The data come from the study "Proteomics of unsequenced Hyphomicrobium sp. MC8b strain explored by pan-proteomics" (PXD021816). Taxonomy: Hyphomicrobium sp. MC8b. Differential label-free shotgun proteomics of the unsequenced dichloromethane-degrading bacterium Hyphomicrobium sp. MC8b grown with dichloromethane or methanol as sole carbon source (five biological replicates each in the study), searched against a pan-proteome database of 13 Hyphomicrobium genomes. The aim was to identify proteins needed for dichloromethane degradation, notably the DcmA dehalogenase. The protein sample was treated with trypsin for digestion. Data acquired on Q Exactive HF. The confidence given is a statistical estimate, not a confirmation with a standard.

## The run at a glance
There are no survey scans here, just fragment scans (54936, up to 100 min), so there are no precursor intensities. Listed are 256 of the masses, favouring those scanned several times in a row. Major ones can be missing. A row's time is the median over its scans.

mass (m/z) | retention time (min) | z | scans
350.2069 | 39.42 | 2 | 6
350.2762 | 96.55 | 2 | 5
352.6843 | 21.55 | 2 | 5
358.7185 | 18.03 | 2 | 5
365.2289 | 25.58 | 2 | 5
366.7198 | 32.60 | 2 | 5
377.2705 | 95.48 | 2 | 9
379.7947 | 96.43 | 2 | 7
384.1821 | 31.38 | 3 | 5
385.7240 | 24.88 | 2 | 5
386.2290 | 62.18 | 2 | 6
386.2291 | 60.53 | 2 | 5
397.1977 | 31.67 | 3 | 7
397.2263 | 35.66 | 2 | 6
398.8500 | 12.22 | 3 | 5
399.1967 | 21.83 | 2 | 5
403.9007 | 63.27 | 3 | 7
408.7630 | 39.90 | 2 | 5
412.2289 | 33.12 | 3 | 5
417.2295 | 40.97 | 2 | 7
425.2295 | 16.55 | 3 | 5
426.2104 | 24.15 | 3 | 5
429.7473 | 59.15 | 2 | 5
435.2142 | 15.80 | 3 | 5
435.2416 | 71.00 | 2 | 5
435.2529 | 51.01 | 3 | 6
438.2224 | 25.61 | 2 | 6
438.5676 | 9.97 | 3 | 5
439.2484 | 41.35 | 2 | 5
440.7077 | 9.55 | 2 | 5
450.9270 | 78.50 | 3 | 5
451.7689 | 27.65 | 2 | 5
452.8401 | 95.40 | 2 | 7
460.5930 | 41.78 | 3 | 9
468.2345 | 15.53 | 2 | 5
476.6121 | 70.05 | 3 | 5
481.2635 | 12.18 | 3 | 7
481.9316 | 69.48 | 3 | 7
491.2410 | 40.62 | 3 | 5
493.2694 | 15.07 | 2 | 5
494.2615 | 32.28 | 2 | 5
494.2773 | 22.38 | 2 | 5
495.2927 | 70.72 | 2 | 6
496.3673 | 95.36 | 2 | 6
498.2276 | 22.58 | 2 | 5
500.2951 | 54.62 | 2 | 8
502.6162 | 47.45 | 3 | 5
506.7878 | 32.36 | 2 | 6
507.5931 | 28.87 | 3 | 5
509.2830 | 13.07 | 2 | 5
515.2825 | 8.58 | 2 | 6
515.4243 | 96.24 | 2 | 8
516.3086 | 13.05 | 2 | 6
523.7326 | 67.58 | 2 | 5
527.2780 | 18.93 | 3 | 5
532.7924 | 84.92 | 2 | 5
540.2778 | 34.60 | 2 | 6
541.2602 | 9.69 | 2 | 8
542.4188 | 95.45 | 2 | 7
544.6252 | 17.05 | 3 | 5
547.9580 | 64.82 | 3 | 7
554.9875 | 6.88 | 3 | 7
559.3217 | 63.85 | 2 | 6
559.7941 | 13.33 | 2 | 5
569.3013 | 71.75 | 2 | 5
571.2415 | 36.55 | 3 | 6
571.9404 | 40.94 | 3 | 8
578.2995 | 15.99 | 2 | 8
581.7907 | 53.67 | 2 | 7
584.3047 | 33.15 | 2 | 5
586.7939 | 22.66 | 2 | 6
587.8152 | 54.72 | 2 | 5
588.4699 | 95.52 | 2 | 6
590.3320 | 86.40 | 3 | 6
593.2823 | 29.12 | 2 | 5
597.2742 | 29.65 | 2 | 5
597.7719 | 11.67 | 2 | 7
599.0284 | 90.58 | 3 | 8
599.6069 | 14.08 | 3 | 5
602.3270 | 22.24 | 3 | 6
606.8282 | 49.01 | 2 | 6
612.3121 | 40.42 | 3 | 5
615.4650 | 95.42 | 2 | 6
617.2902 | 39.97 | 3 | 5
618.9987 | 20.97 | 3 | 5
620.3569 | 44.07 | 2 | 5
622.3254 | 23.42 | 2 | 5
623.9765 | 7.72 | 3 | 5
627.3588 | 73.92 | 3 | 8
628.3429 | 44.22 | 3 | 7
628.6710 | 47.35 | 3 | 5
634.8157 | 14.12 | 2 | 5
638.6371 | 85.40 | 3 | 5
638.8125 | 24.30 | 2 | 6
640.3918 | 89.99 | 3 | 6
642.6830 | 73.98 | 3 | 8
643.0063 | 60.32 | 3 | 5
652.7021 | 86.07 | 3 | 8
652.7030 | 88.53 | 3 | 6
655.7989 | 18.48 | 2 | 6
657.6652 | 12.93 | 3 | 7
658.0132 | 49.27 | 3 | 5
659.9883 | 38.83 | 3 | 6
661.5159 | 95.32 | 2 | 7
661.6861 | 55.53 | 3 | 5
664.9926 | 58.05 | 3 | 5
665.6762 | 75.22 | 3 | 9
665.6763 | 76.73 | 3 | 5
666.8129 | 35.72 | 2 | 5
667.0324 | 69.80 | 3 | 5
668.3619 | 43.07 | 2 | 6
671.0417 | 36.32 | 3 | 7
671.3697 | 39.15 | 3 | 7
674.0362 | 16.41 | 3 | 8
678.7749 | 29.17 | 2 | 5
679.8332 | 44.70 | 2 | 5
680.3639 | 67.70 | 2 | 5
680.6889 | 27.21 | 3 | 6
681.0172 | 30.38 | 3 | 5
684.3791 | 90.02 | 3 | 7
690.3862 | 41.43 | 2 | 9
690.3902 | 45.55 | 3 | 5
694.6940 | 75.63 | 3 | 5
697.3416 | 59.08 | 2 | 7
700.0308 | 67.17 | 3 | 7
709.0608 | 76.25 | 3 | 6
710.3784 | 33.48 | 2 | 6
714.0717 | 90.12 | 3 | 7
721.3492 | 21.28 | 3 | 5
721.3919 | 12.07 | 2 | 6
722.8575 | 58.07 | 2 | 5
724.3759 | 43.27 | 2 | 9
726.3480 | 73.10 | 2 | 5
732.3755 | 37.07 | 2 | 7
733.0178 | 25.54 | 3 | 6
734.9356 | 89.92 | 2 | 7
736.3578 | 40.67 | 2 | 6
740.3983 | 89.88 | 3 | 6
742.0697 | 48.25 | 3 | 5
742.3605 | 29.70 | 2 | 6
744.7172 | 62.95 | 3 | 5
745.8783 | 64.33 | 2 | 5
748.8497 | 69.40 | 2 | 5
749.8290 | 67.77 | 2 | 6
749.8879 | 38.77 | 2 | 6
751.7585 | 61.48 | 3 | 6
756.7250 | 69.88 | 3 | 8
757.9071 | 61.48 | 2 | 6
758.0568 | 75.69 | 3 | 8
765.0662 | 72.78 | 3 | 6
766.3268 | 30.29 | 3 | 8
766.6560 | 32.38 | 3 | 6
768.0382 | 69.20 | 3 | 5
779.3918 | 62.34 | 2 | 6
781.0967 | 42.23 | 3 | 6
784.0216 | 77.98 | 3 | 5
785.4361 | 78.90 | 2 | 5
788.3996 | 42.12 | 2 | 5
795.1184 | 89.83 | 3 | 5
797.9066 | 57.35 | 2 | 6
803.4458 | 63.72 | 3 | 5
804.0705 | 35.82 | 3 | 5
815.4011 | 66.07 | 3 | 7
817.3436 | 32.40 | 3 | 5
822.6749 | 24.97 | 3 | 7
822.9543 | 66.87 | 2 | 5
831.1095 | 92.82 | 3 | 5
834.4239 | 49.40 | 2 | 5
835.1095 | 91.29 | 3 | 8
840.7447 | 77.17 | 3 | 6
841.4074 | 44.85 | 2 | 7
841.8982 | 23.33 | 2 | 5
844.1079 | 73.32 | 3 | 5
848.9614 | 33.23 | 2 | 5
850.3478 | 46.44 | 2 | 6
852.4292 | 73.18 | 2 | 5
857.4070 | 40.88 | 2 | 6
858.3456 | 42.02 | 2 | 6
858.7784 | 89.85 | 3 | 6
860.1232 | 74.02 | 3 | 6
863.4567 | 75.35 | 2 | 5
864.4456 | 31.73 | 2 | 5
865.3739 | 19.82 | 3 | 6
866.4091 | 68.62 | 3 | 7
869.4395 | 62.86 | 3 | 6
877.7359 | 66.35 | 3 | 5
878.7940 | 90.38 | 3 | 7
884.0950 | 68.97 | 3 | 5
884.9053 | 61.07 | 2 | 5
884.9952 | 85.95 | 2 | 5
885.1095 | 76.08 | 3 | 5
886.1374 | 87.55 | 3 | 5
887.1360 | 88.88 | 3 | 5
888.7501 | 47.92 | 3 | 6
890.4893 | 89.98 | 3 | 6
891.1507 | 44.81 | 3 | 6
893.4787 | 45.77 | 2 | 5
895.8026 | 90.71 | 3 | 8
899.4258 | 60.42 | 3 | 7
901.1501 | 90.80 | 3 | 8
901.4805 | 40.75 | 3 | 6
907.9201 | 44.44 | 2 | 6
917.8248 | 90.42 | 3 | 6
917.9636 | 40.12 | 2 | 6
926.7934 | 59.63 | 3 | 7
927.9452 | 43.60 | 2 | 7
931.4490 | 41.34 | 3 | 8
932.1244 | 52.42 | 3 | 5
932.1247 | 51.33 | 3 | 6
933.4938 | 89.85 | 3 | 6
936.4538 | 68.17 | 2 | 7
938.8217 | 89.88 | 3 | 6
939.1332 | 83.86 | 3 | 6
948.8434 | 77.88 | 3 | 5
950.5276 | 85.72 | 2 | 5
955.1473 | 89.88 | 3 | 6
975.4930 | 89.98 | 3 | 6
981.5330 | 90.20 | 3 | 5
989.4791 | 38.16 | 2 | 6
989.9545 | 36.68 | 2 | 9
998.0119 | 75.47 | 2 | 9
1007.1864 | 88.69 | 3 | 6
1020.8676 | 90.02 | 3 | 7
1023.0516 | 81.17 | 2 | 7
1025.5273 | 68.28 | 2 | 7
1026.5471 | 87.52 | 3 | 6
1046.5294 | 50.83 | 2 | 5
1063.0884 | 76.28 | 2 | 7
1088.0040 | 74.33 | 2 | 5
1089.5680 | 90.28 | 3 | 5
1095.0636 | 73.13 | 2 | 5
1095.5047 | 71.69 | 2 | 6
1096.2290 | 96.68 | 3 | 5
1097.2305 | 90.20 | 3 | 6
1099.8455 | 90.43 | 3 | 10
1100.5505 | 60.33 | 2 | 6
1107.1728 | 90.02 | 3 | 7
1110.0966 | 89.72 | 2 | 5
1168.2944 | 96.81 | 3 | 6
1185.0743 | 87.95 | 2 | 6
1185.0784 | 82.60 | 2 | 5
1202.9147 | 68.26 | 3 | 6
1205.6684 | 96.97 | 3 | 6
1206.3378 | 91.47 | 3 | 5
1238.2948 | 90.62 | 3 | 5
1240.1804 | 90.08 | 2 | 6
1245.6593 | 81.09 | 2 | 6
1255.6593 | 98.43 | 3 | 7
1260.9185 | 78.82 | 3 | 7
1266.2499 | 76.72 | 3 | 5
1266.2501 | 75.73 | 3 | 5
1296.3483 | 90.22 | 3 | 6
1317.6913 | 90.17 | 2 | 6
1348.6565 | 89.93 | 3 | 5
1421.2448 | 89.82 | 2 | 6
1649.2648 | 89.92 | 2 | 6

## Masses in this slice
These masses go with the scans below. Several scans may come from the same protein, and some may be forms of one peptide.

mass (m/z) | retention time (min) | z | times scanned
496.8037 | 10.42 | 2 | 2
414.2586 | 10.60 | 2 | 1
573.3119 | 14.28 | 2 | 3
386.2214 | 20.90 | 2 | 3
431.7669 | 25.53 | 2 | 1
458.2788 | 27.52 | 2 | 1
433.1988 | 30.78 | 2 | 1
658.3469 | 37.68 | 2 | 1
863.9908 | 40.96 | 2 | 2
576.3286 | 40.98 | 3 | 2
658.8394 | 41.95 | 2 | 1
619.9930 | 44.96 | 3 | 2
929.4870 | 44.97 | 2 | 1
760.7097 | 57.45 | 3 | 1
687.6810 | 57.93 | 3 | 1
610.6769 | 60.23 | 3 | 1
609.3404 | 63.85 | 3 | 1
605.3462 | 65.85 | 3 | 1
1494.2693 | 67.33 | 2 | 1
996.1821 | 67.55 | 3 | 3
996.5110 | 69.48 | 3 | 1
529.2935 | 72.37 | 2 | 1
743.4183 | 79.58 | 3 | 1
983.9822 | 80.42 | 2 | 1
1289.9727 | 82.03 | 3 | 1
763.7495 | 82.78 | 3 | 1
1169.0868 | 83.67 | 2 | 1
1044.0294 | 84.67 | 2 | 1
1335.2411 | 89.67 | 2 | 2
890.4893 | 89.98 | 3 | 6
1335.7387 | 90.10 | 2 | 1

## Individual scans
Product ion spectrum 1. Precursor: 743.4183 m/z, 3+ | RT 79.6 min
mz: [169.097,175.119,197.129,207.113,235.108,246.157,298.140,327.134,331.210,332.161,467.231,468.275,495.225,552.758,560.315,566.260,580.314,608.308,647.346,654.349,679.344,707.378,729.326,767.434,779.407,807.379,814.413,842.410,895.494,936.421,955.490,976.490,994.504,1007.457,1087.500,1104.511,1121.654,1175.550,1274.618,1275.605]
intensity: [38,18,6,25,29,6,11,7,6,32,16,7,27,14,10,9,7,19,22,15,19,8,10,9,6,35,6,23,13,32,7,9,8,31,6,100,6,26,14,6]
Labelled peaks: 175.119 is y1 +R | 331.210 is y3 +VG | 468.275 is y4 +H | 654.349 is y5 +W | 767.434 is y6 +L | 895.494 is y7 +Q | 1121.654 is y9 +LL | 779.407 is b8 | 994.504 is b11 +GGT | 197.129 is b2-H2O | 976.490 is b11-H2O
Rank 1: ITDAVHAAGGTILLQLWHVGR
Est. probability: 0.90
Source protein: NADH:flavin oxidoreductase/NADH oxidase N-terminal domain-containing protein (SAMN04488557_0751, A0A1I7MYB3, Hyphomicrobium facile)
Likely also present: YALPAYYIVAPAEC[Carbamidomethyl]SSNLAR (3+, m/z 743.71): 235.108 is b2 | 246.157 is y2 | 560.315 is y5 | 647.346 is y6 | 679.344 is b6 | 807.379 is y7 | 842.410 is b7 | 936.421 is y8 | 955.490 is b8 | 1007.457 is y9 | 1104.511 is y10 | 1175.550 is y11 | 1274.618 is y12

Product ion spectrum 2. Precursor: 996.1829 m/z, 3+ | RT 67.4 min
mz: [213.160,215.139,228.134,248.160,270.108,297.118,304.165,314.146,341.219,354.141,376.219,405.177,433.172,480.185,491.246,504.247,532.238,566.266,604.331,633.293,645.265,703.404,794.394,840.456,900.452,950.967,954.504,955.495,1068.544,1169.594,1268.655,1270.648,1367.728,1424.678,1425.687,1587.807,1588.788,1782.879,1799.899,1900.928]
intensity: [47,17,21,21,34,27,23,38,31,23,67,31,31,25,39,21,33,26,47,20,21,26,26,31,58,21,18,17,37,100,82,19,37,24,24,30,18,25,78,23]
Labelled peaks: 248.160 is y2 +TK | 376.219 is y4 +GA | 491.246 is y5 +D | 604.331 is y6 +I | 703.404 is y7 +V | 840.456 is y8 +H | 954.504 is y9 +N | 1068.544 is y10 +N | 1169.594 is y11 +T | 1268.655 is y12 +V | 1367.728 is y13 +V | 1587.807 is y15 +GY | 1799.899 is y17 +PD | 900.452 is y17(2+) | 1900.928 is y18 +T | 950.967 is y18(2+) | 213.160 is b2 +IV | 341.219 is b3 +Q | 1782.879 is y17-NH3 | 955.495 is b10-H2O | 215.139 is int IT | 228.134 is int VQ | 270.108 is int PDG | 304.165 is int GFV | 314.146 is int QGQ | 433.172 is int PDGY | 532.238 is int PDGYV
Rank 1: IVQGQGSGFVITPDGYVVTNNHVIDGATK
Est. probability: 0.99
Source protein: Probable periplasmic serine endoprotease DegP-like (SAMN04488557_4199, A0A1I7NWZ0, Hyphomicrobium facile)

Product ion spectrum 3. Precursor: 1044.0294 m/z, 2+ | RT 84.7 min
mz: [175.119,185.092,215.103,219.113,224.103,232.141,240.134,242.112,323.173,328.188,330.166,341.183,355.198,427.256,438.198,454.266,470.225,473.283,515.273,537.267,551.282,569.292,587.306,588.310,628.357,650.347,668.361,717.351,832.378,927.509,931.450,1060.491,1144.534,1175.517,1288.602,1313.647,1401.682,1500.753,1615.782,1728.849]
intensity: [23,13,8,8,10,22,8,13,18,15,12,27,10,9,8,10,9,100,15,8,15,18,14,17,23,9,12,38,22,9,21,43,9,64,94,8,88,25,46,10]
Labelled peaks: 175.119 is y1 +R | 232.141 is y2 +G | 473.283 is y5 +GAI | 588.310 is y6 +D | 717.351 is y7 +E | 832.378 is y8 +D | 931.450 is y9 +V | 1060.491 is y10 +E | 1175.517 is y11 +D | 1288.602 is y12 +I | 1401.682 is y13 +I | 668.361 is b7-H2O | 215.103 is int VD | 330.166 is int TID
Rank 1: VGSTIDIIIDEVDEDGAIGR
Est. probability: 0.99
Source protein: Ribosomal protein uS12 methylthiotransferase RimO (rimO, A0A1I7MVC4, Hyphomicrobium facile)

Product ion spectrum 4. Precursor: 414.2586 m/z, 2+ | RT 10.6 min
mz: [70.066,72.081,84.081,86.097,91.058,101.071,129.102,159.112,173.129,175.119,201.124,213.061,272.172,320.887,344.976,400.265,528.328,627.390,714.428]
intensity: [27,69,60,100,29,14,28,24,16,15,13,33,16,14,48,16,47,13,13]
Labelled peaks: 175.119 is y1 +R | 272.172 is y2 +P | 400.265 is y3 +K | 528.328 is y4 +Q | 627.390 is y5 +V | 714.428 is y6 +S | 201.124 is b2 +LS | 173.129 is a2 | 70.066 is imm P | 72.081 is imm V | 84.081 is imm K-NH3 | 86.097 is imm L/I | 101.071 is imm Q
Rank 1: LSVQKPR
Est. probability: 0.99
Source protein: Zinc protease (SAMN04488557_2612, A0A1I7NLR7, Hyphomicrobium facile)

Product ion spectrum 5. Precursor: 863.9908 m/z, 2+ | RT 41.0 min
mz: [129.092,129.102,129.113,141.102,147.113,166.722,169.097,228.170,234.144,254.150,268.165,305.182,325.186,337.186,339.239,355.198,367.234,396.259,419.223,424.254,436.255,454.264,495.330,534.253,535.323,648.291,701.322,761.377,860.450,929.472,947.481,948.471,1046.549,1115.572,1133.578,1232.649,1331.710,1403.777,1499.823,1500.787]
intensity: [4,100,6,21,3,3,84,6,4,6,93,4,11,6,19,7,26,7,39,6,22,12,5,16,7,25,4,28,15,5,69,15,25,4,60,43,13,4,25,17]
Labelled peaks: none made
Rank 1: no peptide assigned

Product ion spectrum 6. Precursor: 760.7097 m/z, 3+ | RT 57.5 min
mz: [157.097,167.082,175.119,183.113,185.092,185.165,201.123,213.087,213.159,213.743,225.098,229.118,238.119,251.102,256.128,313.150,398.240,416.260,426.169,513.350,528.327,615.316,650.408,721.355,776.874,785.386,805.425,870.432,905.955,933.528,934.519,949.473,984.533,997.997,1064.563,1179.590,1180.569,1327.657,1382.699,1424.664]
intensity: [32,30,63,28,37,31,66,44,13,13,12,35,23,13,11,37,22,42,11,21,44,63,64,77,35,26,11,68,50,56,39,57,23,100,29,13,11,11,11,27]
Labelled peaks: none made
Rank 1: unidentified

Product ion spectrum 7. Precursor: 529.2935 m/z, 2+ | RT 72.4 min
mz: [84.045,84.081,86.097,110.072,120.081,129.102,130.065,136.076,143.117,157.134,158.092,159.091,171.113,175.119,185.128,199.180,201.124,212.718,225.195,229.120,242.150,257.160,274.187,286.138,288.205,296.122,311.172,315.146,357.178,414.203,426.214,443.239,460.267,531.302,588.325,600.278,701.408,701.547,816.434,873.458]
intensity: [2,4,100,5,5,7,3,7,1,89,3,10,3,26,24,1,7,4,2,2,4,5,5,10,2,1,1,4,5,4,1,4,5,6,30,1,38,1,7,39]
Labelled peaks: 175.119 is y1 +R | 274.187 is y2 +V | 460.267 is y3 +W | 531.302 is y4 +A | 588.325 is y5 +G | 701.408 is y6 +L | 816.434 is y7 +D | 873.458 is y8 +G | 185.128 is b2 +AL | 242.150 is b3 +G | 357.178 is b4 +D | 158.092 is y1-NH3 | 257.160 is y2-NH3 | 443.239 is y3-NH3 | 157.134 is a2 | 143.117 is int LG-CO | 171.113 is int LG | 201.124 is int DL-CO | 229.120 is int DL | 286.138 is int LGD | 315.146 is int GAW | 86.097 is imm L/I | 159.091 is imm W
Rank 1: ALGDLGAWVR
Est. probability: 0.99
Source protein: Ribosomal protein uS12 methylthiotransferase RimO (rimO, A0A1I7MVC4, Hyphomicrobium facile)

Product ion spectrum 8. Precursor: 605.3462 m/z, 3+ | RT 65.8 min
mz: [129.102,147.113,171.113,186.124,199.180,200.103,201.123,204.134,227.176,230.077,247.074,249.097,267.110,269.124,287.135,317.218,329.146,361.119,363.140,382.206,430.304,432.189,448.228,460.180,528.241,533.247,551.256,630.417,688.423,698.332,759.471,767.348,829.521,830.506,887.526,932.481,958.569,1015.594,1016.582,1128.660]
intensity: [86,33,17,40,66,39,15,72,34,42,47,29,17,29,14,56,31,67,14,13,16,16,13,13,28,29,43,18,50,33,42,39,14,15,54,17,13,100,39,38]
Labelled peaks: 147.113 is y1 +K | 688.423 is y7 | 759.471 is y8 +A | 830.506 is y9 +A | 887.526 is y10 +G | 958.569 is y11 +A | 1015.594 is y12 +G | 1128.660 is y13 +I | 247.074 is b2 +MD | 361.119 is b3 +N | 460.180 is b4 +V | 129.102 is y1-H2O | 432.189 is a4 | 200.103 is int AGA | 287.135 is int AAGS | 329.146 is int DNV
Rank 1: MDNVLIIGAGAAGSVVAKK
Est. probability: 0.99

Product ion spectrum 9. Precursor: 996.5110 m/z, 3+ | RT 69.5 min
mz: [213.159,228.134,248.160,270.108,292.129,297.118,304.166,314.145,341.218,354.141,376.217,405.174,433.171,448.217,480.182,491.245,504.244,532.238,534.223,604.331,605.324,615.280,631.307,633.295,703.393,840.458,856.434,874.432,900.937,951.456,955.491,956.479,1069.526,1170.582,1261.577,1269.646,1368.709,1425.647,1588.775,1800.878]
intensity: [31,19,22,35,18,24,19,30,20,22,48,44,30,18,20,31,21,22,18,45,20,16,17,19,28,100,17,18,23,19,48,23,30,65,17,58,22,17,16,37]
Relative to scan 2, this peptide measures about 0.98 Da heavier. Shared peaks include that scan's b2, b3, y2, y4, y5, y6, y7 and y8. Shifted by that mass: that scan's y9 to 955.491, y10 to 1069.526, y11 to 1170.582, y12 to 1269.646, y13 to 1368.709.
Labelled peaks: 248.160 is y2 +TK | 376.217 is y4 +GA | 491.245 is y5 +D | 604.331 is y6 +I | 703.393 is y7 +V | 840.458 is y8 +H | 955.491 is y9 +N[Deamidated] | 1069.526 is y10 +N | 1170.582 is y11 +T | 1269.646 is y12 +V | 1368.709 is y13 +V | 1588.775 is y15 +GY | 1800.878 is y17 +PD | 900.937 is y17(2+) | 951.456 is y18(2+) +T | 213.159 is b2 +IV | 341.218 is b3 +Q | 874.432 is b9 | 856.434 is b9-H2O | 956.479 is b10-NH3 | 228.134 is int VQ | 270.108 is int PDG | 292.129 is int SGF | 304.166 is int GFV | 314.145 is int QGQ | 433.171 is int PDGY | 532.238 is int PDGYV | 631.307 is int PDGYVV
Rank 1: IVQGQGSGFVITPDGYVVTNN[Deamidated]HVIDGATK
Est. probability: 0.80
Competing matches: IVQGQGSGFVITPDGYVVTN[Deamidated]NHVIDGATK, probability 0.20
Source protein: Probable periplasmic serine endoprotease DegP-like (SAMN04488557_4199, A0A1I7NWZ0, Hyphomicrobium facile)

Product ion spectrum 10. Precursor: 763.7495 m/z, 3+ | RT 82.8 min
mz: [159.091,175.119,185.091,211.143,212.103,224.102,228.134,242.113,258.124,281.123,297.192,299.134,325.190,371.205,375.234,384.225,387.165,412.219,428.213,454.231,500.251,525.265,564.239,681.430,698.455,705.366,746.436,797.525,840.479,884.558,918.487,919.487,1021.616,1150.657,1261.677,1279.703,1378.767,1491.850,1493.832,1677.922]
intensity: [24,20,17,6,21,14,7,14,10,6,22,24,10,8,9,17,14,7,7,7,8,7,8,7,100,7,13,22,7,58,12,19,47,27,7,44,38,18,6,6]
Labelled peaks: 175.119 is y1 +R | 375.234 is y3 +SL | 698.455 is y6 +PLI | 797.525 is y7 +V | 884.558 is y8 +S | 1021.616 is y9 +H | 1150.657 is y10 +E | 1279.703 is y11 +E | 1378.767 is y12 +V | 1491.850 is y13 +L | 746.436 is y13(2+) | 1677.922 is y14 +W | 185.091 is b2 +SP | 242.113 is b3 +G | 299.134 is b4 +G | 412.219 is b5 +I | 681.430 is y6-NH3 | 1261.677 is y11-H2O | 224.102 is b3-H2O | 281.123 is b4-H2O | 384.225 is a5 | 211.143 is int PL | 212.103 is int PGG | 228.134 is int GGI | 258.124 is int AW | 371.205 is int AWL | 387.165 is int EAW | 454.231 is int PGGIE | 500.251 is int IEAW | 525.265 is int PGGIEA | 159.091 is imm W
Rank 1: SPGGIEAWLVEEHSVPLISLR
Est. probability: 0.99
Source protein: Zinc protease (SAMN04488557_2612, A0A1I7NLR7, Hyphomicrobium facile)

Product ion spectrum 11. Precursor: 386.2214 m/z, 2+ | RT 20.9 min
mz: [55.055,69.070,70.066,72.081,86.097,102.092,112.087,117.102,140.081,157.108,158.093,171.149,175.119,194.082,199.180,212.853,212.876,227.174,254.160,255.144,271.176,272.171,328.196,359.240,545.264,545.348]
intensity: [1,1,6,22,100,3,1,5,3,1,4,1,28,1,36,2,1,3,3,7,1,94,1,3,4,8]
Labelled peaks: none made
Rank 1: unknown

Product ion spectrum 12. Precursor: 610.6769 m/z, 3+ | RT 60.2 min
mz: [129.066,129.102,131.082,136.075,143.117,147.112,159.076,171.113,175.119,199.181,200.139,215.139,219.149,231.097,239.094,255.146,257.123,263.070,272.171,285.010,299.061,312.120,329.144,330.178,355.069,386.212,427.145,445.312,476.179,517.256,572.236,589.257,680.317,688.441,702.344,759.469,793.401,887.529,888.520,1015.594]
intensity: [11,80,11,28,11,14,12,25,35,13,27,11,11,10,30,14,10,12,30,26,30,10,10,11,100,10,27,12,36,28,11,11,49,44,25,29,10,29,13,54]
Relative to scan 8, the neutral mass is about 15.99 Da heavier. Shared peaks include scan 8's y1, y8, y10 and y12. Shifted by that mass: that scan's b2 to 263.070, b4 to 476.179.
Labelled peaks: 147.112 is y1 +K | 445.312 is y4 +VAK | 688.441 is y7 +GSV | 759.469 is y8 +A | 887.529 is y10 +GA | 1015.594 is y12 +GA | 263.070 is b2 +M[Oxidation]D | 476.179 is b4 +NV | 589.257 is b5 +L | 702.344 is b6 +I | 129.102 is y1-H2O | 572.236 is b5-NH3 | 257.123 is int GAGA | 329.144 is int DNV
Rank 1: M[Oxidation]DNVLIIGAGAAGSVVAKK
Est. probability: 0.99

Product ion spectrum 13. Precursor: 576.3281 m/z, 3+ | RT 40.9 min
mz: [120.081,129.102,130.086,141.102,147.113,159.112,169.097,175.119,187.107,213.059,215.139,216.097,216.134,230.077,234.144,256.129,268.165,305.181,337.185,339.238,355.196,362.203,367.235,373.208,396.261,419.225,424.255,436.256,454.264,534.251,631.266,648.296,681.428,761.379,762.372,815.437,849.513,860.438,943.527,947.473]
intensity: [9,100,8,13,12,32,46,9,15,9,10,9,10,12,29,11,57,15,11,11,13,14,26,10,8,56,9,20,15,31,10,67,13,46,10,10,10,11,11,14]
Labelled peaks: none made
Rank 1: no reliable match

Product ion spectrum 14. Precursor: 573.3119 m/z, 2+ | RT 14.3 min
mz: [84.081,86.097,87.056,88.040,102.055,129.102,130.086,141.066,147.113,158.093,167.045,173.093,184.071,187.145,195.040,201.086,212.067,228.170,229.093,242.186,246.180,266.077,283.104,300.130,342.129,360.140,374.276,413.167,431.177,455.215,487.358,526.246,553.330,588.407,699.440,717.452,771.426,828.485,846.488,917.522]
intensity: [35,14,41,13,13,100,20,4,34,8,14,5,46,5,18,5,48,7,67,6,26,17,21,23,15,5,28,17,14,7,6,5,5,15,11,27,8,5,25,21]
Labelled peaks: 147.113 is y1 +K | 246.180 is y2 +V | 487.358 is y4 +VK[Methyl] | 588.407 is y5 +T | 717.452 is y6 +E | 846.488 is y7 +E | 917.522 is y8 +A | 229.093 is b2 +NN | 300.130 is b3 +A | 129.102 is y1-H2O | 130.086 is y1-NH3 | 228.170 is y2-H2O | 699.440 is y6-H2O | 828.485 is y7-H2O | 212.067 is b2-NH3 | 283.104 is b3-NH3 | 87.056 is a1 | 173.093 is int AE-CO | 201.086 is int AE | 242.186 is int VK[Methyl] | 342.129 is int EET-H2O | 360.140 is int EET | 431.177 is int AEET | 84.081 is imm K-NH3 | 102.055 is imm E
Rank 1: NNAEETVK[Methyl]VK
Est. probability: 0.45
Competing matches: NNAEE[Methyl]TVKVK, probability 0.10
Source protein: Probable periplasmic serine endoprotease DegP-like (SAMN04488557_4199, A0A1I7NWZ0, Hyphomicrobium facile), if the peptide is right

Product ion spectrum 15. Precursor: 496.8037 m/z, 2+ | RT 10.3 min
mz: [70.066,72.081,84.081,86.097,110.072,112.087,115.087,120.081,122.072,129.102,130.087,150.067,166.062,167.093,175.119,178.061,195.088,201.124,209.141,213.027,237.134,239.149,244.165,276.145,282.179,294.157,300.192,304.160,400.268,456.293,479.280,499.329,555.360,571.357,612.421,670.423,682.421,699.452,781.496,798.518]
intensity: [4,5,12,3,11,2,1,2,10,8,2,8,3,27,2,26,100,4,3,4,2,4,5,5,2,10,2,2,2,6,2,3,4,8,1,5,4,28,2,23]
Labelled peaks: 244.165 is y2 +PK | 400.268 is y3 +R | 499.329 is y4 +V | 612.421 is y5 +L | 699.452 is y6 +S | 798.518 is y7 +V | 195.088 is b2 +GH | 294.157 is b3 +V | 129.102 is y1-H2O | 130.087 is y1-NH3 | 682.421 is y6-NH3 | 781.496 is y7-NH3 | 276.145 is b3-H2O | 167.093 is a2 | 201.124 is int SL | 209.141 is int HV-CO | 237.134 is int HV | 282.179 is int VSL-H2O | 300.192 is int VSL | 456.293 is int SLVR | 70.066 is imm P | 72.081 is imm V | 84.081 is imm K-NH3 | 86.097 is imm L/I | 110.072 is imm H | 112.087 is imm R-NH3
Rank 1: GHVSLVRPK
Est. probability: 0.99
Source protein: NADH:flavin oxidoreductase/NADH oxidase N-terminal domain-containing protein (SAMN04488557_0751, A0A1I7MYB3, Hyphomicrobium facile)

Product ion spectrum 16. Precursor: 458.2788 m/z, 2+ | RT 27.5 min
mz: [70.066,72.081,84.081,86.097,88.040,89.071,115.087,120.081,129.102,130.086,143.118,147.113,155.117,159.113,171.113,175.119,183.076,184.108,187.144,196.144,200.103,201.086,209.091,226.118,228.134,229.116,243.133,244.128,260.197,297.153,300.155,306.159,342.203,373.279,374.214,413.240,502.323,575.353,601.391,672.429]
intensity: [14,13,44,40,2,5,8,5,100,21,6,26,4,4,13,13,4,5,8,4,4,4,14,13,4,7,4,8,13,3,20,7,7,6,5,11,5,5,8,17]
Labelled peaks: 147.113 is y1 +K | 260.197 is y2 +L | 373.279 is y3 +L | 502.323 is y4 +E | 601.391 is y5 +V | 672.429 is y6 +A | 244.128 is b2 +DK | 129.102 is y1-H2O | 130.086 is y1-NH3 | 226.118 is b2-H2O | 297.153 is b3-H2O | 88.040 is a1 | 300.155 is int AVE | 342.203 is int VEL | 413.240 is int AVEL | 72.081 is imm V | 84.081 is imm K-NH3 | 86.097 is imm L/I
Rank 1: DKAVELLK
Est. probability: 0.99
Source protein: Zinc protease (SAMN04488557_2612, A0A1I7NLR7, Hyphomicrobium facile)

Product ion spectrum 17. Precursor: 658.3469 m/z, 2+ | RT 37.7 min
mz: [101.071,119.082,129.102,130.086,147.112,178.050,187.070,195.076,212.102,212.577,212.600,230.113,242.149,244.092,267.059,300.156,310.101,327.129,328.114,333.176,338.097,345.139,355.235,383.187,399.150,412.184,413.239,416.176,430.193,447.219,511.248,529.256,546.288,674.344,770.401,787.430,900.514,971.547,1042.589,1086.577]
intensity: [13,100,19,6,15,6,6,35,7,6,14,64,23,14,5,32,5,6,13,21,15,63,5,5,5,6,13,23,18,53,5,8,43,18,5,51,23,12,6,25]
Labelled peaks: 147.112 is y1 +K | 333.176 is y3 +DA | 447.219 is y4 +N | 546.288 is y5 +V | 674.344 is y6 +Q | 787.430 is y7 +L | 900.514 is y8 +I | 971.547 is y9 +A | 1086.577 is y10 +D | 230.113 is b2 +TQ | 345.139 is b3 +D | 416.176 is b4 +A | 529.256 is b5 +I | 770.401 is b7 +LQ | 129.102 is y1-H2O | 130.086 is y1-NH3 | 430.193 is y4-NH3 | 212.102 is b2-H2O | 327.129 is b3-H2O | 328.114 is b3-NH3 | 399.150 is b4-NH3 | 511.248 is b5-H2O | 187.070 is int DA | 242.149 is int LQ | 244.092 is int QD | 300.156 is int DAI | 355.235 is int ILQ | 413.239 is int DAIL | 101.071 is imm Q
Rank 1: TQDAILQVNDAK
Est. probability: 0.99
Source protein: a variant or close relative of Probable periplasmic serine endoprotease DegP-like (SAMN04488557_4199, A0A1I7NWZ0, Hyphomicrobium facile)

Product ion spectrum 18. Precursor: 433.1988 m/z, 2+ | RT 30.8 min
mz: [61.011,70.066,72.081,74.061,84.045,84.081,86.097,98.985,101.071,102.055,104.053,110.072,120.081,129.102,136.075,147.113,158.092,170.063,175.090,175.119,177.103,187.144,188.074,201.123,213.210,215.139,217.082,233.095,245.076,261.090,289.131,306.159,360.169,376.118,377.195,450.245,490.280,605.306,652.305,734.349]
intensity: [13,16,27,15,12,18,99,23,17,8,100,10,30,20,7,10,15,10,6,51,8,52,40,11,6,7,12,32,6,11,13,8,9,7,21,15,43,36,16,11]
Labelled peaks: 175.119 is y1 +R | 306.159 is y2 +M | 377.195 is y3 +A | 490.280 is y4 +I | 605.306 is y5 +D | 734.349 is y6 +E | 261.090 is b2 +ME | 376.118 is b3 +D | 158.092 is y1-NH3 | 289.131 is y2-NH3 | 360.169 is y3-NH3 | 233.095 is a2 | 217.082 is int ED-CO | 245.076 is int ED | 84.045 is imm E-H2O | 86.097 is imm L/I | 102.055 is imm E | 104.053 is imm M
Rank 1: MEDIAMR
Est. probability: 0.99
Source protein: Zinc protease (SAMN04488557_2612, A0A1I7NLR7, Hyphomicrobium facile)

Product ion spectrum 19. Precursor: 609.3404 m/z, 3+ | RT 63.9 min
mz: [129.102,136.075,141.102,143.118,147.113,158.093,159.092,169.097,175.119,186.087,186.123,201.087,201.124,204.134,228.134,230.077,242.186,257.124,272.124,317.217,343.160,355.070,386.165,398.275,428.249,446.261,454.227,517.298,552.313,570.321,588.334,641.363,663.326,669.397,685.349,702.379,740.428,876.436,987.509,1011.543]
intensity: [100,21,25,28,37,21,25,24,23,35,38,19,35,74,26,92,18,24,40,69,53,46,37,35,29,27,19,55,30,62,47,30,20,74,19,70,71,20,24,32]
Labelled peaks: 147.113 is y1 +K | 204.134 is y2 +G | 317.217 is y3 +L | 446.261 is y4 +E | 517.298 is y5 +A | 230.077 is b2 +DN | 343.160 is b3 +L | 570.321 is b5 +KV | 669.397 is b6 +V | 740.428 is b7 +A | 1011.543 is b10 +VGD | 129.102 is y1-H2O | 186.123 is y2-H2O | 428.249 is y4-H2O | 454.227 is b4-NH3 | 552.313 is b5-H2O | 141.102 is int PA-CO | 169.097 is int PA | 201.087 is int AE | 201.124 is int IS | 228.134 is int NL | 242.186 is int LK | 272.124 is int VGD | 398.275 is int KVVA
Rank 1: DNLKVVAVGDISPAELGK as its M+1 isotope
Est. probability: 0.99
Source protein: a variant or close relative of Zinc protease (SAMN04488557_2612, A0A1I7NLR7, Hyphomicrobium facile)

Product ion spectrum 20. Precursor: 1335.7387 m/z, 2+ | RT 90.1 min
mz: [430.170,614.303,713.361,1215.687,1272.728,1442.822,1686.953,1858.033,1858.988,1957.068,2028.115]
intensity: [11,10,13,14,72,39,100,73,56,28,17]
Labelled peaks: 1215.687 is y13 | 1272.728 is y14 +G | 1442.822 is y16 +GL | 1686.953 is y18 +PF | 1858.033 is y20 +GN | 1957.068 is y21 +V | 2028.115 is y22 +A | 713.361 is b7 | 430.170 is int GDWA
Rank 1: VGDWALAVGNPFGLGGTVTAGIVSALAR as its M+1 isotope
Est. probability: 0.90
Source protein: Probable periplasmic serine endoprotease DegP-like (SAMN04488557_4199, A0A1I7NWZ0, Hyphomicrobium facile)

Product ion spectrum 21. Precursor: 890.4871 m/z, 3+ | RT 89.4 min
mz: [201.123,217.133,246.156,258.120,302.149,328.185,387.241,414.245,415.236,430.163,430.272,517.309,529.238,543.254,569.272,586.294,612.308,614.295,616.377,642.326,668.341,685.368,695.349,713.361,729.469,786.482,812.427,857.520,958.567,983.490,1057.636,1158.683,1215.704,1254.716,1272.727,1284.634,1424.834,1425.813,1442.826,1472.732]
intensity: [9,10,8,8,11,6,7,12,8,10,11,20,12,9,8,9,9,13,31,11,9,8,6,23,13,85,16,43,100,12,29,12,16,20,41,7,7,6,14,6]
Labelled peaks: 246.156 is y2 +AR | 430.272 is y4 +AL | 517.309 is y5 +S | 616.377 is y6 +V | 786.482 is y8 +GI | 857.520 is y9 +A | 958.567 is y10 +T | 1057.636 is y11 +V | 1158.683 is y12 +T | 1215.704 is y13 +G | 1272.727 is y14 +G | 1442.826 is y16 +GL | 529.238 is b5 | 642.326 is b6 +L | 713.361 is b7 +A | 812.427 is b8 +V | 983.490 is b10 +GN | 1284.634 is b13 +PFG | 1254.716 is y14-H2O | 1425.813 is y16-NH3 | 695.349 is b7-H2O | 685.368 is a7 | 201.123 is int TV | 302.149 is int PFG | 415.236 is int PFGL
Rank 1: VGDWALAVGNPFGLGGTVTAGIVSALAR
Est. probability: 0.99
Source protein: Probable periplasmic serine endoprotease DegP-like (SAMN04488557_4199, A0A1I7NWZ0, Hyphomicrobium facile)

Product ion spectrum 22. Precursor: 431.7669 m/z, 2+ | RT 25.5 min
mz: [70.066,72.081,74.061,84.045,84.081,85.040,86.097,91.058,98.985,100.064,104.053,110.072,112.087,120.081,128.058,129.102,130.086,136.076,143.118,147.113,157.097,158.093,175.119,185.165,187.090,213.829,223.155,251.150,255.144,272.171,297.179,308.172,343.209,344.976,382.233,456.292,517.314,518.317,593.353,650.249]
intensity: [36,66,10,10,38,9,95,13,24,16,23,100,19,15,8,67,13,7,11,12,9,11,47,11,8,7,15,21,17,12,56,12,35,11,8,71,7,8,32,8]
Labelled peaks: 175.119 is y1 +R | 272.171 is y2 +P | 343.209 is y3 +A | 456.292 is y4 +L | 593.353 is y5 +H | 297.179 is y5(2+) | 382.233 is y7(2+) +GL | 157.097 is b2 +VG | 158.093 is y1-NH3 | 255.144 is y2-NH3 | 129.102 is a2 | 223.155 is int LH-CO | 251.150 is int LH | 308.172 is int GLH | 70.066 is imm P | 72.081 is imm V | 86.097 is imm L/I | 110.072 is imm H | 112.087 is imm R-NH3
Rank 1: VGLHLAPR
Est. probability: 0.99
Source protein: NADH:flavin oxidoreductase/NADH oxidase N-terminal domain-containing protein (SAMN04488557_0751, A0A1I7MYB3, Hyphomicrobium facile)

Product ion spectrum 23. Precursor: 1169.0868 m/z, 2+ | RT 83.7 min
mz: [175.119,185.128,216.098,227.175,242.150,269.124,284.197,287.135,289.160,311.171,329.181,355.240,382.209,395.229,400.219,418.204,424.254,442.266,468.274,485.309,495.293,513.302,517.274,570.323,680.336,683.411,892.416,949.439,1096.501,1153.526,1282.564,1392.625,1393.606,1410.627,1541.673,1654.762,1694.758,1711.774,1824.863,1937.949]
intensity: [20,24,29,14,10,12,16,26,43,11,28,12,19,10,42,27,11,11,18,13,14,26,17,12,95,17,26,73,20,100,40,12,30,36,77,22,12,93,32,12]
Labelled peaks: 175.119 is y1 +R | 289.160 is y2 +N | 418.204 is y3 +E | 517.274 is y4 +V | 680.336 is y5 +Y | 892.416 is y7 +PD | 949.439 is y8 +G | 1096.501 is y9 +F | 1153.526 is y10 +G | 1282.564 is y11 +E | 1410.627 is y12 +Q | 1541.673 is y13 +M | 1654.762 is y14 +L | 1711.774 is y15 +G | 1824.863 is y16 +L | 1937.949 is y17 +L | 185.128 is b2 +IA | 400.219 is b4 +SQ | 513.302 is b5 +L | 683.411 is b7 +LG | 1392.625 is y12-H2O | 1393.606 is y12-NH3 | 1694.758 is y15-NH3 | 382.209 is b4-H2O | 495.293 is b5-H2O | 485.309 is a5 | 216.098 is int SQ | 227.175 is int LL | 242.150 is int QL | 269.124 is int ASQ-H2O | 284.197 is int LLG | 287.135 is int ASQ | 311.171 is int SQL-H2O | 329.181 is int SQL | 442.266 is int SQLL
Rank 1: IASQLLGLMQEGFGPDYVENR
Est. probability: 0.99
Source protein: Zinc protease (SAMN04488557_2612, A0A1I7NLR7, Hyphomicrobium facile)

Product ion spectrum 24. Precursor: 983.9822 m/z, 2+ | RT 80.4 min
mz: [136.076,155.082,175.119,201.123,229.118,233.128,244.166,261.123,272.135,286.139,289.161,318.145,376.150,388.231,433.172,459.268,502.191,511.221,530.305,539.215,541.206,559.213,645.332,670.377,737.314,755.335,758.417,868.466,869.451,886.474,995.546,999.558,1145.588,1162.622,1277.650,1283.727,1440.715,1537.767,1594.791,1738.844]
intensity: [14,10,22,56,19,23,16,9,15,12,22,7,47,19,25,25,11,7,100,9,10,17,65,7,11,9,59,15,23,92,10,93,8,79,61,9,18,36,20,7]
Labelled peaks: 175.119 is y1 +R | 289.161 is y2 +N | 388.231 is y3 +V | 459.268 is y4 +A | 530.305 is y5 +A | 645.332 is y6 +D | 758.417 is y7 +I | 886.474 is y8 +Q | 999.558 is y9 +L | 1162.622 is y10 +Y | 1277.650 is y11 +D | 1440.715 is y12 +Y | 1537.767 is y13 +P | 1594.791 is y14 +G | 1738.844 is y16 +GS | 229.118 is b2 +DI | 286.139 is b3 +G | 272.135 is y2-NH3 | 868.466 is y8-H2O | 869.451 is y8-NH3 | 1145.588 is y10-NH3 | 201.123 is a2 | 155.082 is int GP | 233.128 is int PY-CO | 261.123 is int PY | 318.145 is int GPY | 376.150 is int PYD | 433.172 is int GPYD | 539.215 is int PYDY | 136.076 is imm Y
Rank 1: DIGSGPYDYLQIDAAVNR
Est. probability: 0.99
Source protein: Probable periplasmic serine endoprotease DegP-like (SAMN04488557_4199, A0A1I7NWZ0, Hyphomicrobium facile)

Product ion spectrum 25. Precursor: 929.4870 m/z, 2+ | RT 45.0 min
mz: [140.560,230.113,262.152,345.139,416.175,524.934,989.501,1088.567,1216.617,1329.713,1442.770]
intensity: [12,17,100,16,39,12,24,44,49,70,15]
Labelled peaks: none made
Rank 1: no confident match

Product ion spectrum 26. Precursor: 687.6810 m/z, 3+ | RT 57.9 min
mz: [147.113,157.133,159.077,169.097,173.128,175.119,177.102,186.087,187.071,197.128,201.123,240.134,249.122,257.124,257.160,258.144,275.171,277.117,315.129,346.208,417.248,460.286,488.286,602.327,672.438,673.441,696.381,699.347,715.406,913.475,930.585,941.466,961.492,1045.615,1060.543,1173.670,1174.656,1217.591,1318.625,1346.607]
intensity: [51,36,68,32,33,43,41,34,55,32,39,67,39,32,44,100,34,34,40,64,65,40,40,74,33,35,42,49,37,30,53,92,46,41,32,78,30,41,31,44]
Labelled peaks: 147.113 is y1 +K | 275.171 is y2 +Q | 346.208 is y3 +A | 187.071 is b2 +GE | 315.129 is b3 +Q | 699.347 is b6 +LDR | 941.466 is b8 +IE | 257.160 is y2-H2O | 258.144 is y2-NH3 | 159.077 is a2 | 913.475 is a8
Rank 1: GEQLDRIEFDEVNAVAQK
Est. probability: 0.90

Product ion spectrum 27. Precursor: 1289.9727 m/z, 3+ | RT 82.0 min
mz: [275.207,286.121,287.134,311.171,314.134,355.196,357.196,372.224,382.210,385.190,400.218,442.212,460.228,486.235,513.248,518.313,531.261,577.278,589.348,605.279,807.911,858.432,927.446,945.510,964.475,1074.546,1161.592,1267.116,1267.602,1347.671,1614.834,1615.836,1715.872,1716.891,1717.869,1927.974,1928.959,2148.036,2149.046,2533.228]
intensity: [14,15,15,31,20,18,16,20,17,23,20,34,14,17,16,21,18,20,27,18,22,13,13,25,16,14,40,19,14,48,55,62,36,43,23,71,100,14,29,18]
Labelled peaks: 275.207 is y2 +KK | 518.313 is y4 +GW | 589.348 is y5 +A | 945.510 is y8 +EQV | 1267.602 is y23(2+) | 287.134 is b4 | 400.218 is b5 +L | 531.261 is b6 +M | 1717.869 is b18 | 382.210 is b5-H2O | 513.248 is b6-H2O | 927.446 is b10-H2O | 372.224 is a5 | 286.121 is int PMG | 314.134 is int PDT | 385.190 is int PMGV | 442.212 is int PMGVG | 605.279 is int PMGVGY
Rank 1: ASAGLMLTEATSVTPMGVGYPDTP[Oxidation]GIWSDEQVAGWKK as its M+1 isotope
Est. probability: 0.60
Competing matches: ASAGLMLTEATSVTPM[Oxidation]GVGYPDTPGIWSDEQVAGWKK as its M+1 isotope, probability 0.15; ASAGLMLTEATSVTPMGVGYPDTPGIW[Oxidation]SDEQVAGWKK as its M+1 isotope, probability 0.10
Source protein: NADH:flavin oxidoreductase/NADH oxidase N-terminal domain-containing protein (SAMN04488557_0751, A0A1I7MYB3, Hyphomicrobium facile)

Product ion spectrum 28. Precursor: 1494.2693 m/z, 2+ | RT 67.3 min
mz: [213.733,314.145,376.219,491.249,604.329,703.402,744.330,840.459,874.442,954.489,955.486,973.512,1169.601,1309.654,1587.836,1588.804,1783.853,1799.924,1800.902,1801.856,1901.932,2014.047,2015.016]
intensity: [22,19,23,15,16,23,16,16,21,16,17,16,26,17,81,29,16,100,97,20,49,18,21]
Labelled peaks: 376.219 is y4 | 491.249 is y5 +D | 604.329 is y6 +I | 703.402 is y7 +V | 840.459 is y8 +H | 954.489 is y9 +N | 1169.601 is y11 +TN | 1587.836 is y15 | 1799.924 is y17 +PD | 2014.047 is y19 +IT | 874.442 is b9 | 973.512 is b10 +V | 955.486 is b10-H2O | 1800.902 is b18-NH3 | 1901.932 is b19-NH3 | 2015.016 is b20-H2O | 314.145 is int QGQ
Rank 1: IVQGQGSGFVITPDGYVVTNNHVIDGATK as its M+1 isotope
Est. probability: 0.35
Competing matches: IVQGQGSGFVITPDGYVVTNN[Deamidated]HVIDGATK, probability 0.35; IVQGQGSGFVITPDGYVVTN[Deamidated]NHVIDGATK, probability 0.20
Source protein: Probable periplasmic serine endoprotease DegP-like (SAMN04488557_4199, A0A1I7NWZ0, Hyphomicrobium facile)

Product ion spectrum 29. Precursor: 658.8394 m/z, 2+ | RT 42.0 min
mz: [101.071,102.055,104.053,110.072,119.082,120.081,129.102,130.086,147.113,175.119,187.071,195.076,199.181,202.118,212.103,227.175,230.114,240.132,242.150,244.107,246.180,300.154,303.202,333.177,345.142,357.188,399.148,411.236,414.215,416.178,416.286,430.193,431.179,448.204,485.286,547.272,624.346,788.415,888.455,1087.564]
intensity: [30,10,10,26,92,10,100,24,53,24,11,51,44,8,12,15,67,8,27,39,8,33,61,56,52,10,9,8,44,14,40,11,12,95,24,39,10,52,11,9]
Against scan 17, the neutral mass is about 0.98 Da heavier. Shared peaks include that scan's b2, b3, b4, y1 and y3. Moved by the same mass: that scan's y4 to 448.204, y5 to 547.272, y7 to 788.415, y10 to 1087.564.
Labelled peaks: 147.113 is y1 +K | 333.177 is y3 +DA | 448.204 is y4 +N[Deamidated] | 547.272 is y5 +V | 788.415 is y7 +LQ | 1087.564 is y10 +DAI | 230.114 is b2 +TQ | 345.142 is b3 +D | 416.178 is b4 +A | 129.102 is y1-H2O | 130.086 is y1-NH3 | 430.193 is y4-H2O | 431.179 is y4-NH3 | 212.103 is b2-H2O | 399.148 is b4-NH3 | 202.118 is a2 | 187.071 is int DA | 199.181 is int IL-CO | 227.175 is int IL | 242.150 is int LQ | 300.154 is int DAI | 101.071 is imm Q
Rank 1: TQDAILQVN[Deamidated]DAK
Est. probability: 0.98
Source protein: a variant or close relative of Probable periplasmic serine endoprotease DegP-like (SAMN04488557_4199, A0A1I7NWZ0, Hyphomicrobium facile)

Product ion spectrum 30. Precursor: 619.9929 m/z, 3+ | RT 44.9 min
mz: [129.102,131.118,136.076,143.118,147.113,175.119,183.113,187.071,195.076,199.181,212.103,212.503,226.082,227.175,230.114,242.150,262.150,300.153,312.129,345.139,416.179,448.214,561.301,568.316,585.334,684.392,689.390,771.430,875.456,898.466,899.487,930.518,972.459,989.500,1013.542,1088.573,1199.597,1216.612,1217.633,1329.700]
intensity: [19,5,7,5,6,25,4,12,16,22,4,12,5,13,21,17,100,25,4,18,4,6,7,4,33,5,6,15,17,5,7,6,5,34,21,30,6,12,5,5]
Labelled peaks: none made
Rank 1: not identified

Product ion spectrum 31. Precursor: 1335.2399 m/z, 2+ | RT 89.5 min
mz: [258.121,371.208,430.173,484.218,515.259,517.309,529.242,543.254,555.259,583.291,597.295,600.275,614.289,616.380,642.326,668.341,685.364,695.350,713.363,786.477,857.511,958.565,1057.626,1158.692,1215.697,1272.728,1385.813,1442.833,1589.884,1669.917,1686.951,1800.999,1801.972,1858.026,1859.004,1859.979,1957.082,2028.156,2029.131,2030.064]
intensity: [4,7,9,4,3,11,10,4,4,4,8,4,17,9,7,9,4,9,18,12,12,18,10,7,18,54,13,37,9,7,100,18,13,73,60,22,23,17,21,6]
The same neutral mass as scan 21, at another charge and at about the same time. Recurring here: that scan's y8, y9, y10, y11, y12, y13, y14 and y16.
Labelled peaks: 517.309 is y5 | 616.380 is y6 +V | 786.477 is y8 +GI | 857.511 is y9 +A | 958.565 is y10 +T | 1057.626 is y11 +V | 1158.692 is y12 +T | 1215.697 is y13 +G | 1272.728 is y14 +G | 1385.813 is y15 +L | 1442.833 is y16 +G | 1589.884 is y17 +F | 1686.951 is y18 +P | 1800.999 is y19 +N | 1858.026 is y20 +G | 1957.082 is y21 +V | 2028.156 is y22 +A | 529.242 is b5 | 642.326 is b6 +L | 713.363 is b7 +A | 1669.917 is y18-NH3 | 695.350 is b7-H2O | 685.364 is a7 | 371.208 is int WAL | 430.173 is int GDWA
Rank 1: VGDWALAVGNPFGLGGTVTAGIVSALAR
Est. probability: 0.90
Source protein: Probable periplasmic serine endoprotease DegP-like (SAMN04488557_4199, A0A1I7NWZ0, Hyphomicrobium facile)

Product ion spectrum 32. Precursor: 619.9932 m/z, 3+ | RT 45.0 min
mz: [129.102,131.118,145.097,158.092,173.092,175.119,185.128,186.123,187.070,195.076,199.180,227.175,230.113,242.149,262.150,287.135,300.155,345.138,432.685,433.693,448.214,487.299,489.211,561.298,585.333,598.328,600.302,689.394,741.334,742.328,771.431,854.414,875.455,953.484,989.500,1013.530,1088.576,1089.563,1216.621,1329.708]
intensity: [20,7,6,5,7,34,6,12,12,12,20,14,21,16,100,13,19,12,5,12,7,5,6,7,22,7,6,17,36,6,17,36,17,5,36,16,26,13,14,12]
Against scan 17, the neutral mass is about 542.28 Da heavier. Recurring here: scan 17's b2 and b3. Shifted by that mass: scan 17's y1 to 689.394 (y6 here), y3 to 875.455 (y8 here), y4 to 989.500 (y9 here), y5 to 1088.576 (y10 here), y6 to 1216.621 (y11 here).
Labelled peaks: 175.119 is y1 +R | 262.150 is y2 +S | 561.298 is y5 +VAD[Methyl] | 689.394 is y6 +K | 875.455 is y8 +DA | 989.500 is y9 +N | 1088.576 is y10 +V | 1216.621 is y11 +Q | 1329.708 is y12 +L | 230.113 is b2 +TQ | 345.138 is b3 +D | 158.092 is y1-NH3 | 600.302 is y11-NH3(2+) | 185.128 is int AI | 187.070 is int DA | 199.180 is int IL-CO | 227.175 is int IL | 242.149 is int LQ | 300.155 is int DAI
Rank 1: TQDAILQVNDAKVAD[Methyl]SR
Est. probability: 0.65
Competing matches: TQDAILQVNDAK[Methyl]VADSR, probability 0.10
Source protein: a variant or close relative of Probable periplasmic serine endoprotease DegP-like (SAMN04488557_4199, A0A1I7NWZ0, Hyphomicrobium facile), if the peptide is right

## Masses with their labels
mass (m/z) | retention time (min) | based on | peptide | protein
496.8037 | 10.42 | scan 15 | GHVSLVRPK | NADH:flavin oxidoreductase/NADH oxidase N-terminal domain-containing protein (A0A1I7MYB3)
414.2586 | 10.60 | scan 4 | LSVQKPR | Zinc protease (A0A1I7NLR7)
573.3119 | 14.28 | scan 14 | NNAEETVK[Methyl]VK (only a guess) | Probable periplasmic serine endoprotease DegP-like (A0A1I7NWZ0), if the peptide is right
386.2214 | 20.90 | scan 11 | unassigned | -
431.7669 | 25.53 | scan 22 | VGLHLAPR | NADH:flavin oxidoreductase/NADH oxidase N-terminal domain-containing protein (A0A1I7MYB3)
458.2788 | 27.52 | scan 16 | DKAVELLK | Zinc protease (A0A1I7NLR7)
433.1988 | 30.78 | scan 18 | MEDIAMR | Zinc protease (A0A1I7NLR7)
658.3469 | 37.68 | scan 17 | TQDAILQVNDAK | a variant or close relative of Probable periplasmic serine endoprotease DegP-like (A0A1I7NWZ0)
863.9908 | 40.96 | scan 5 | unassigned | -
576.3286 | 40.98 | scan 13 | unassigned | -
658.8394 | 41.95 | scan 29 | TQDAILQVN[Deamidated]DAK | a variant or close relative of Probable periplasmic serine endoprotease DegP-like (A0A1I7NWZ0)
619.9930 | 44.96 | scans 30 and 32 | TQDAILQVNDAKVAD[Methyl]SR (uncertain) | a variant or close relative of Probable periplasmic serine endoprotease DegP-like (A0A1I7NWZ0), if the peptide is right
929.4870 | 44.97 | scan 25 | unassigned | -
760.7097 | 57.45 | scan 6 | unassigned | -
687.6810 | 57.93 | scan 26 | GEQLDRIEFDEVNAVAQK | -
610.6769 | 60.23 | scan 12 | M[Oxidation]DNVLIIGAGAAGSVVAKK | -
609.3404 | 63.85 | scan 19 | DNLKVVAVGDISPAELGK as its M+1 isotope | a variant or close relative of Zinc protease (A0A1I7NLR7)
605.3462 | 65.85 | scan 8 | MDNVLIIGAGAAGSVVAKK | -
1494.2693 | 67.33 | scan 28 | IVQGQGSGFVITPDGYVVTNNHVIDGATK as its M+1 isotope (uncertain) | Probable periplasmic serine endoprotease DegP-like (A0A1I7NWZ0)
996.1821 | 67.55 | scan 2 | IVQGQGSGFVITPDGYVVTNNHVIDGATK | Probable periplasmic serine endoprotease DegP-like (A0A1I7NWZ0)
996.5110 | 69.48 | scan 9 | IVQGQGSGFVITPDGYVVTNN[Deamidated]HVIDGATK (site uncertain) | Probable periplasmic serine endoprotease DegP-like (A0A1I7NWZ0)
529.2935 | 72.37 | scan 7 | ALGDLGAWVR | rimO
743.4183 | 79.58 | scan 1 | ITDAVHAAGGTILLQLWHVGR | NADH:flavin oxidoreductase/NADH oxidase N-terminal domain-containing protein (A0A1I7MYB3)
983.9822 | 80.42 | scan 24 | DIGSGPYDYLQIDAAVNR | Probable periplasmic serine endoprotease DegP-like (A0A1I7NWZ0)
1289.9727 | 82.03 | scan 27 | ASAGLMLTEATSVTPMGVGYPDTP[Oxidation]GIWSDEQVAGWKK as its M+1 isotope (site uncertain) | NADH:flavin oxidoreductase/NADH oxidase N-terminal domain-containing protein (A0A1I7MYB3)
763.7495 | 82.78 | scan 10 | SPGGIEAWLVEEHSVPLISLR | Zinc protease (A0A1I7NLR7)
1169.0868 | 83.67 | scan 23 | IASQLLGLMQEGFGPDYVENR | Zinc protease (A0A1I7NLR7)
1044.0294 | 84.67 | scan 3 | VGSTIDIIIDEVDEDGAIGR | rimO
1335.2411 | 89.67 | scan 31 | VGDWALAVGNPFGLGGTVTAGIVSALAR | Probable periplasmic serine endoprotease DegP-like (A0A1I7NWZ0)
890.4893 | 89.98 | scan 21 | VGDWALAVGNPFGLGGTVTAGIVSALAR | Probable periplasmic serine endoprotease DegP-like (A0A1I7NWZ0)
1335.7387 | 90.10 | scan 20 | VGDWALAVGNPFGLGGTVTAGIVSALAR as its M+1 isotope | Probable periplasmic serine endoprotease DegP-like (A0A1I7NWZ0)

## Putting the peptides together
- Scans 1, 15, 22 and 27: 4 peptides of NADH:flavin oxidoreductase/NADH oxidase N-terminal domain-containing protein (SAMN04488557_0751, A0A1I7MYB3, Hyphomicrobium facile). These scans cover residues 47-104, 126-134 and 222-229 of its 356 residues.
- Scans 2, 9, 17, 20, 21, 24, 28, 29 and 31: 4 peptides of Probable periplasmic serine endoprotease DegP-like (SAMN04488557_4199, A0A1I7NWZ0, Hyphomicrobium facile) or of its close relatives. Scans 14 and 32 may belong here too.
- Scans 3 and 7: 2 peptides of Ribosomal protein uS12 methylthiotransferase RimO (rimO, A0A1I7MVC4, Hyphomicrobium facile). These scans cover residues 247-256 and 401-420 of its 463 residues.
- Scans 4, 10, 16, 18, 19 and 23: 6 peptides of Zinc protease (SAMN04488557_2612, A0A1I7NLR7, Hyphomicrobium facile) or of its close relatives.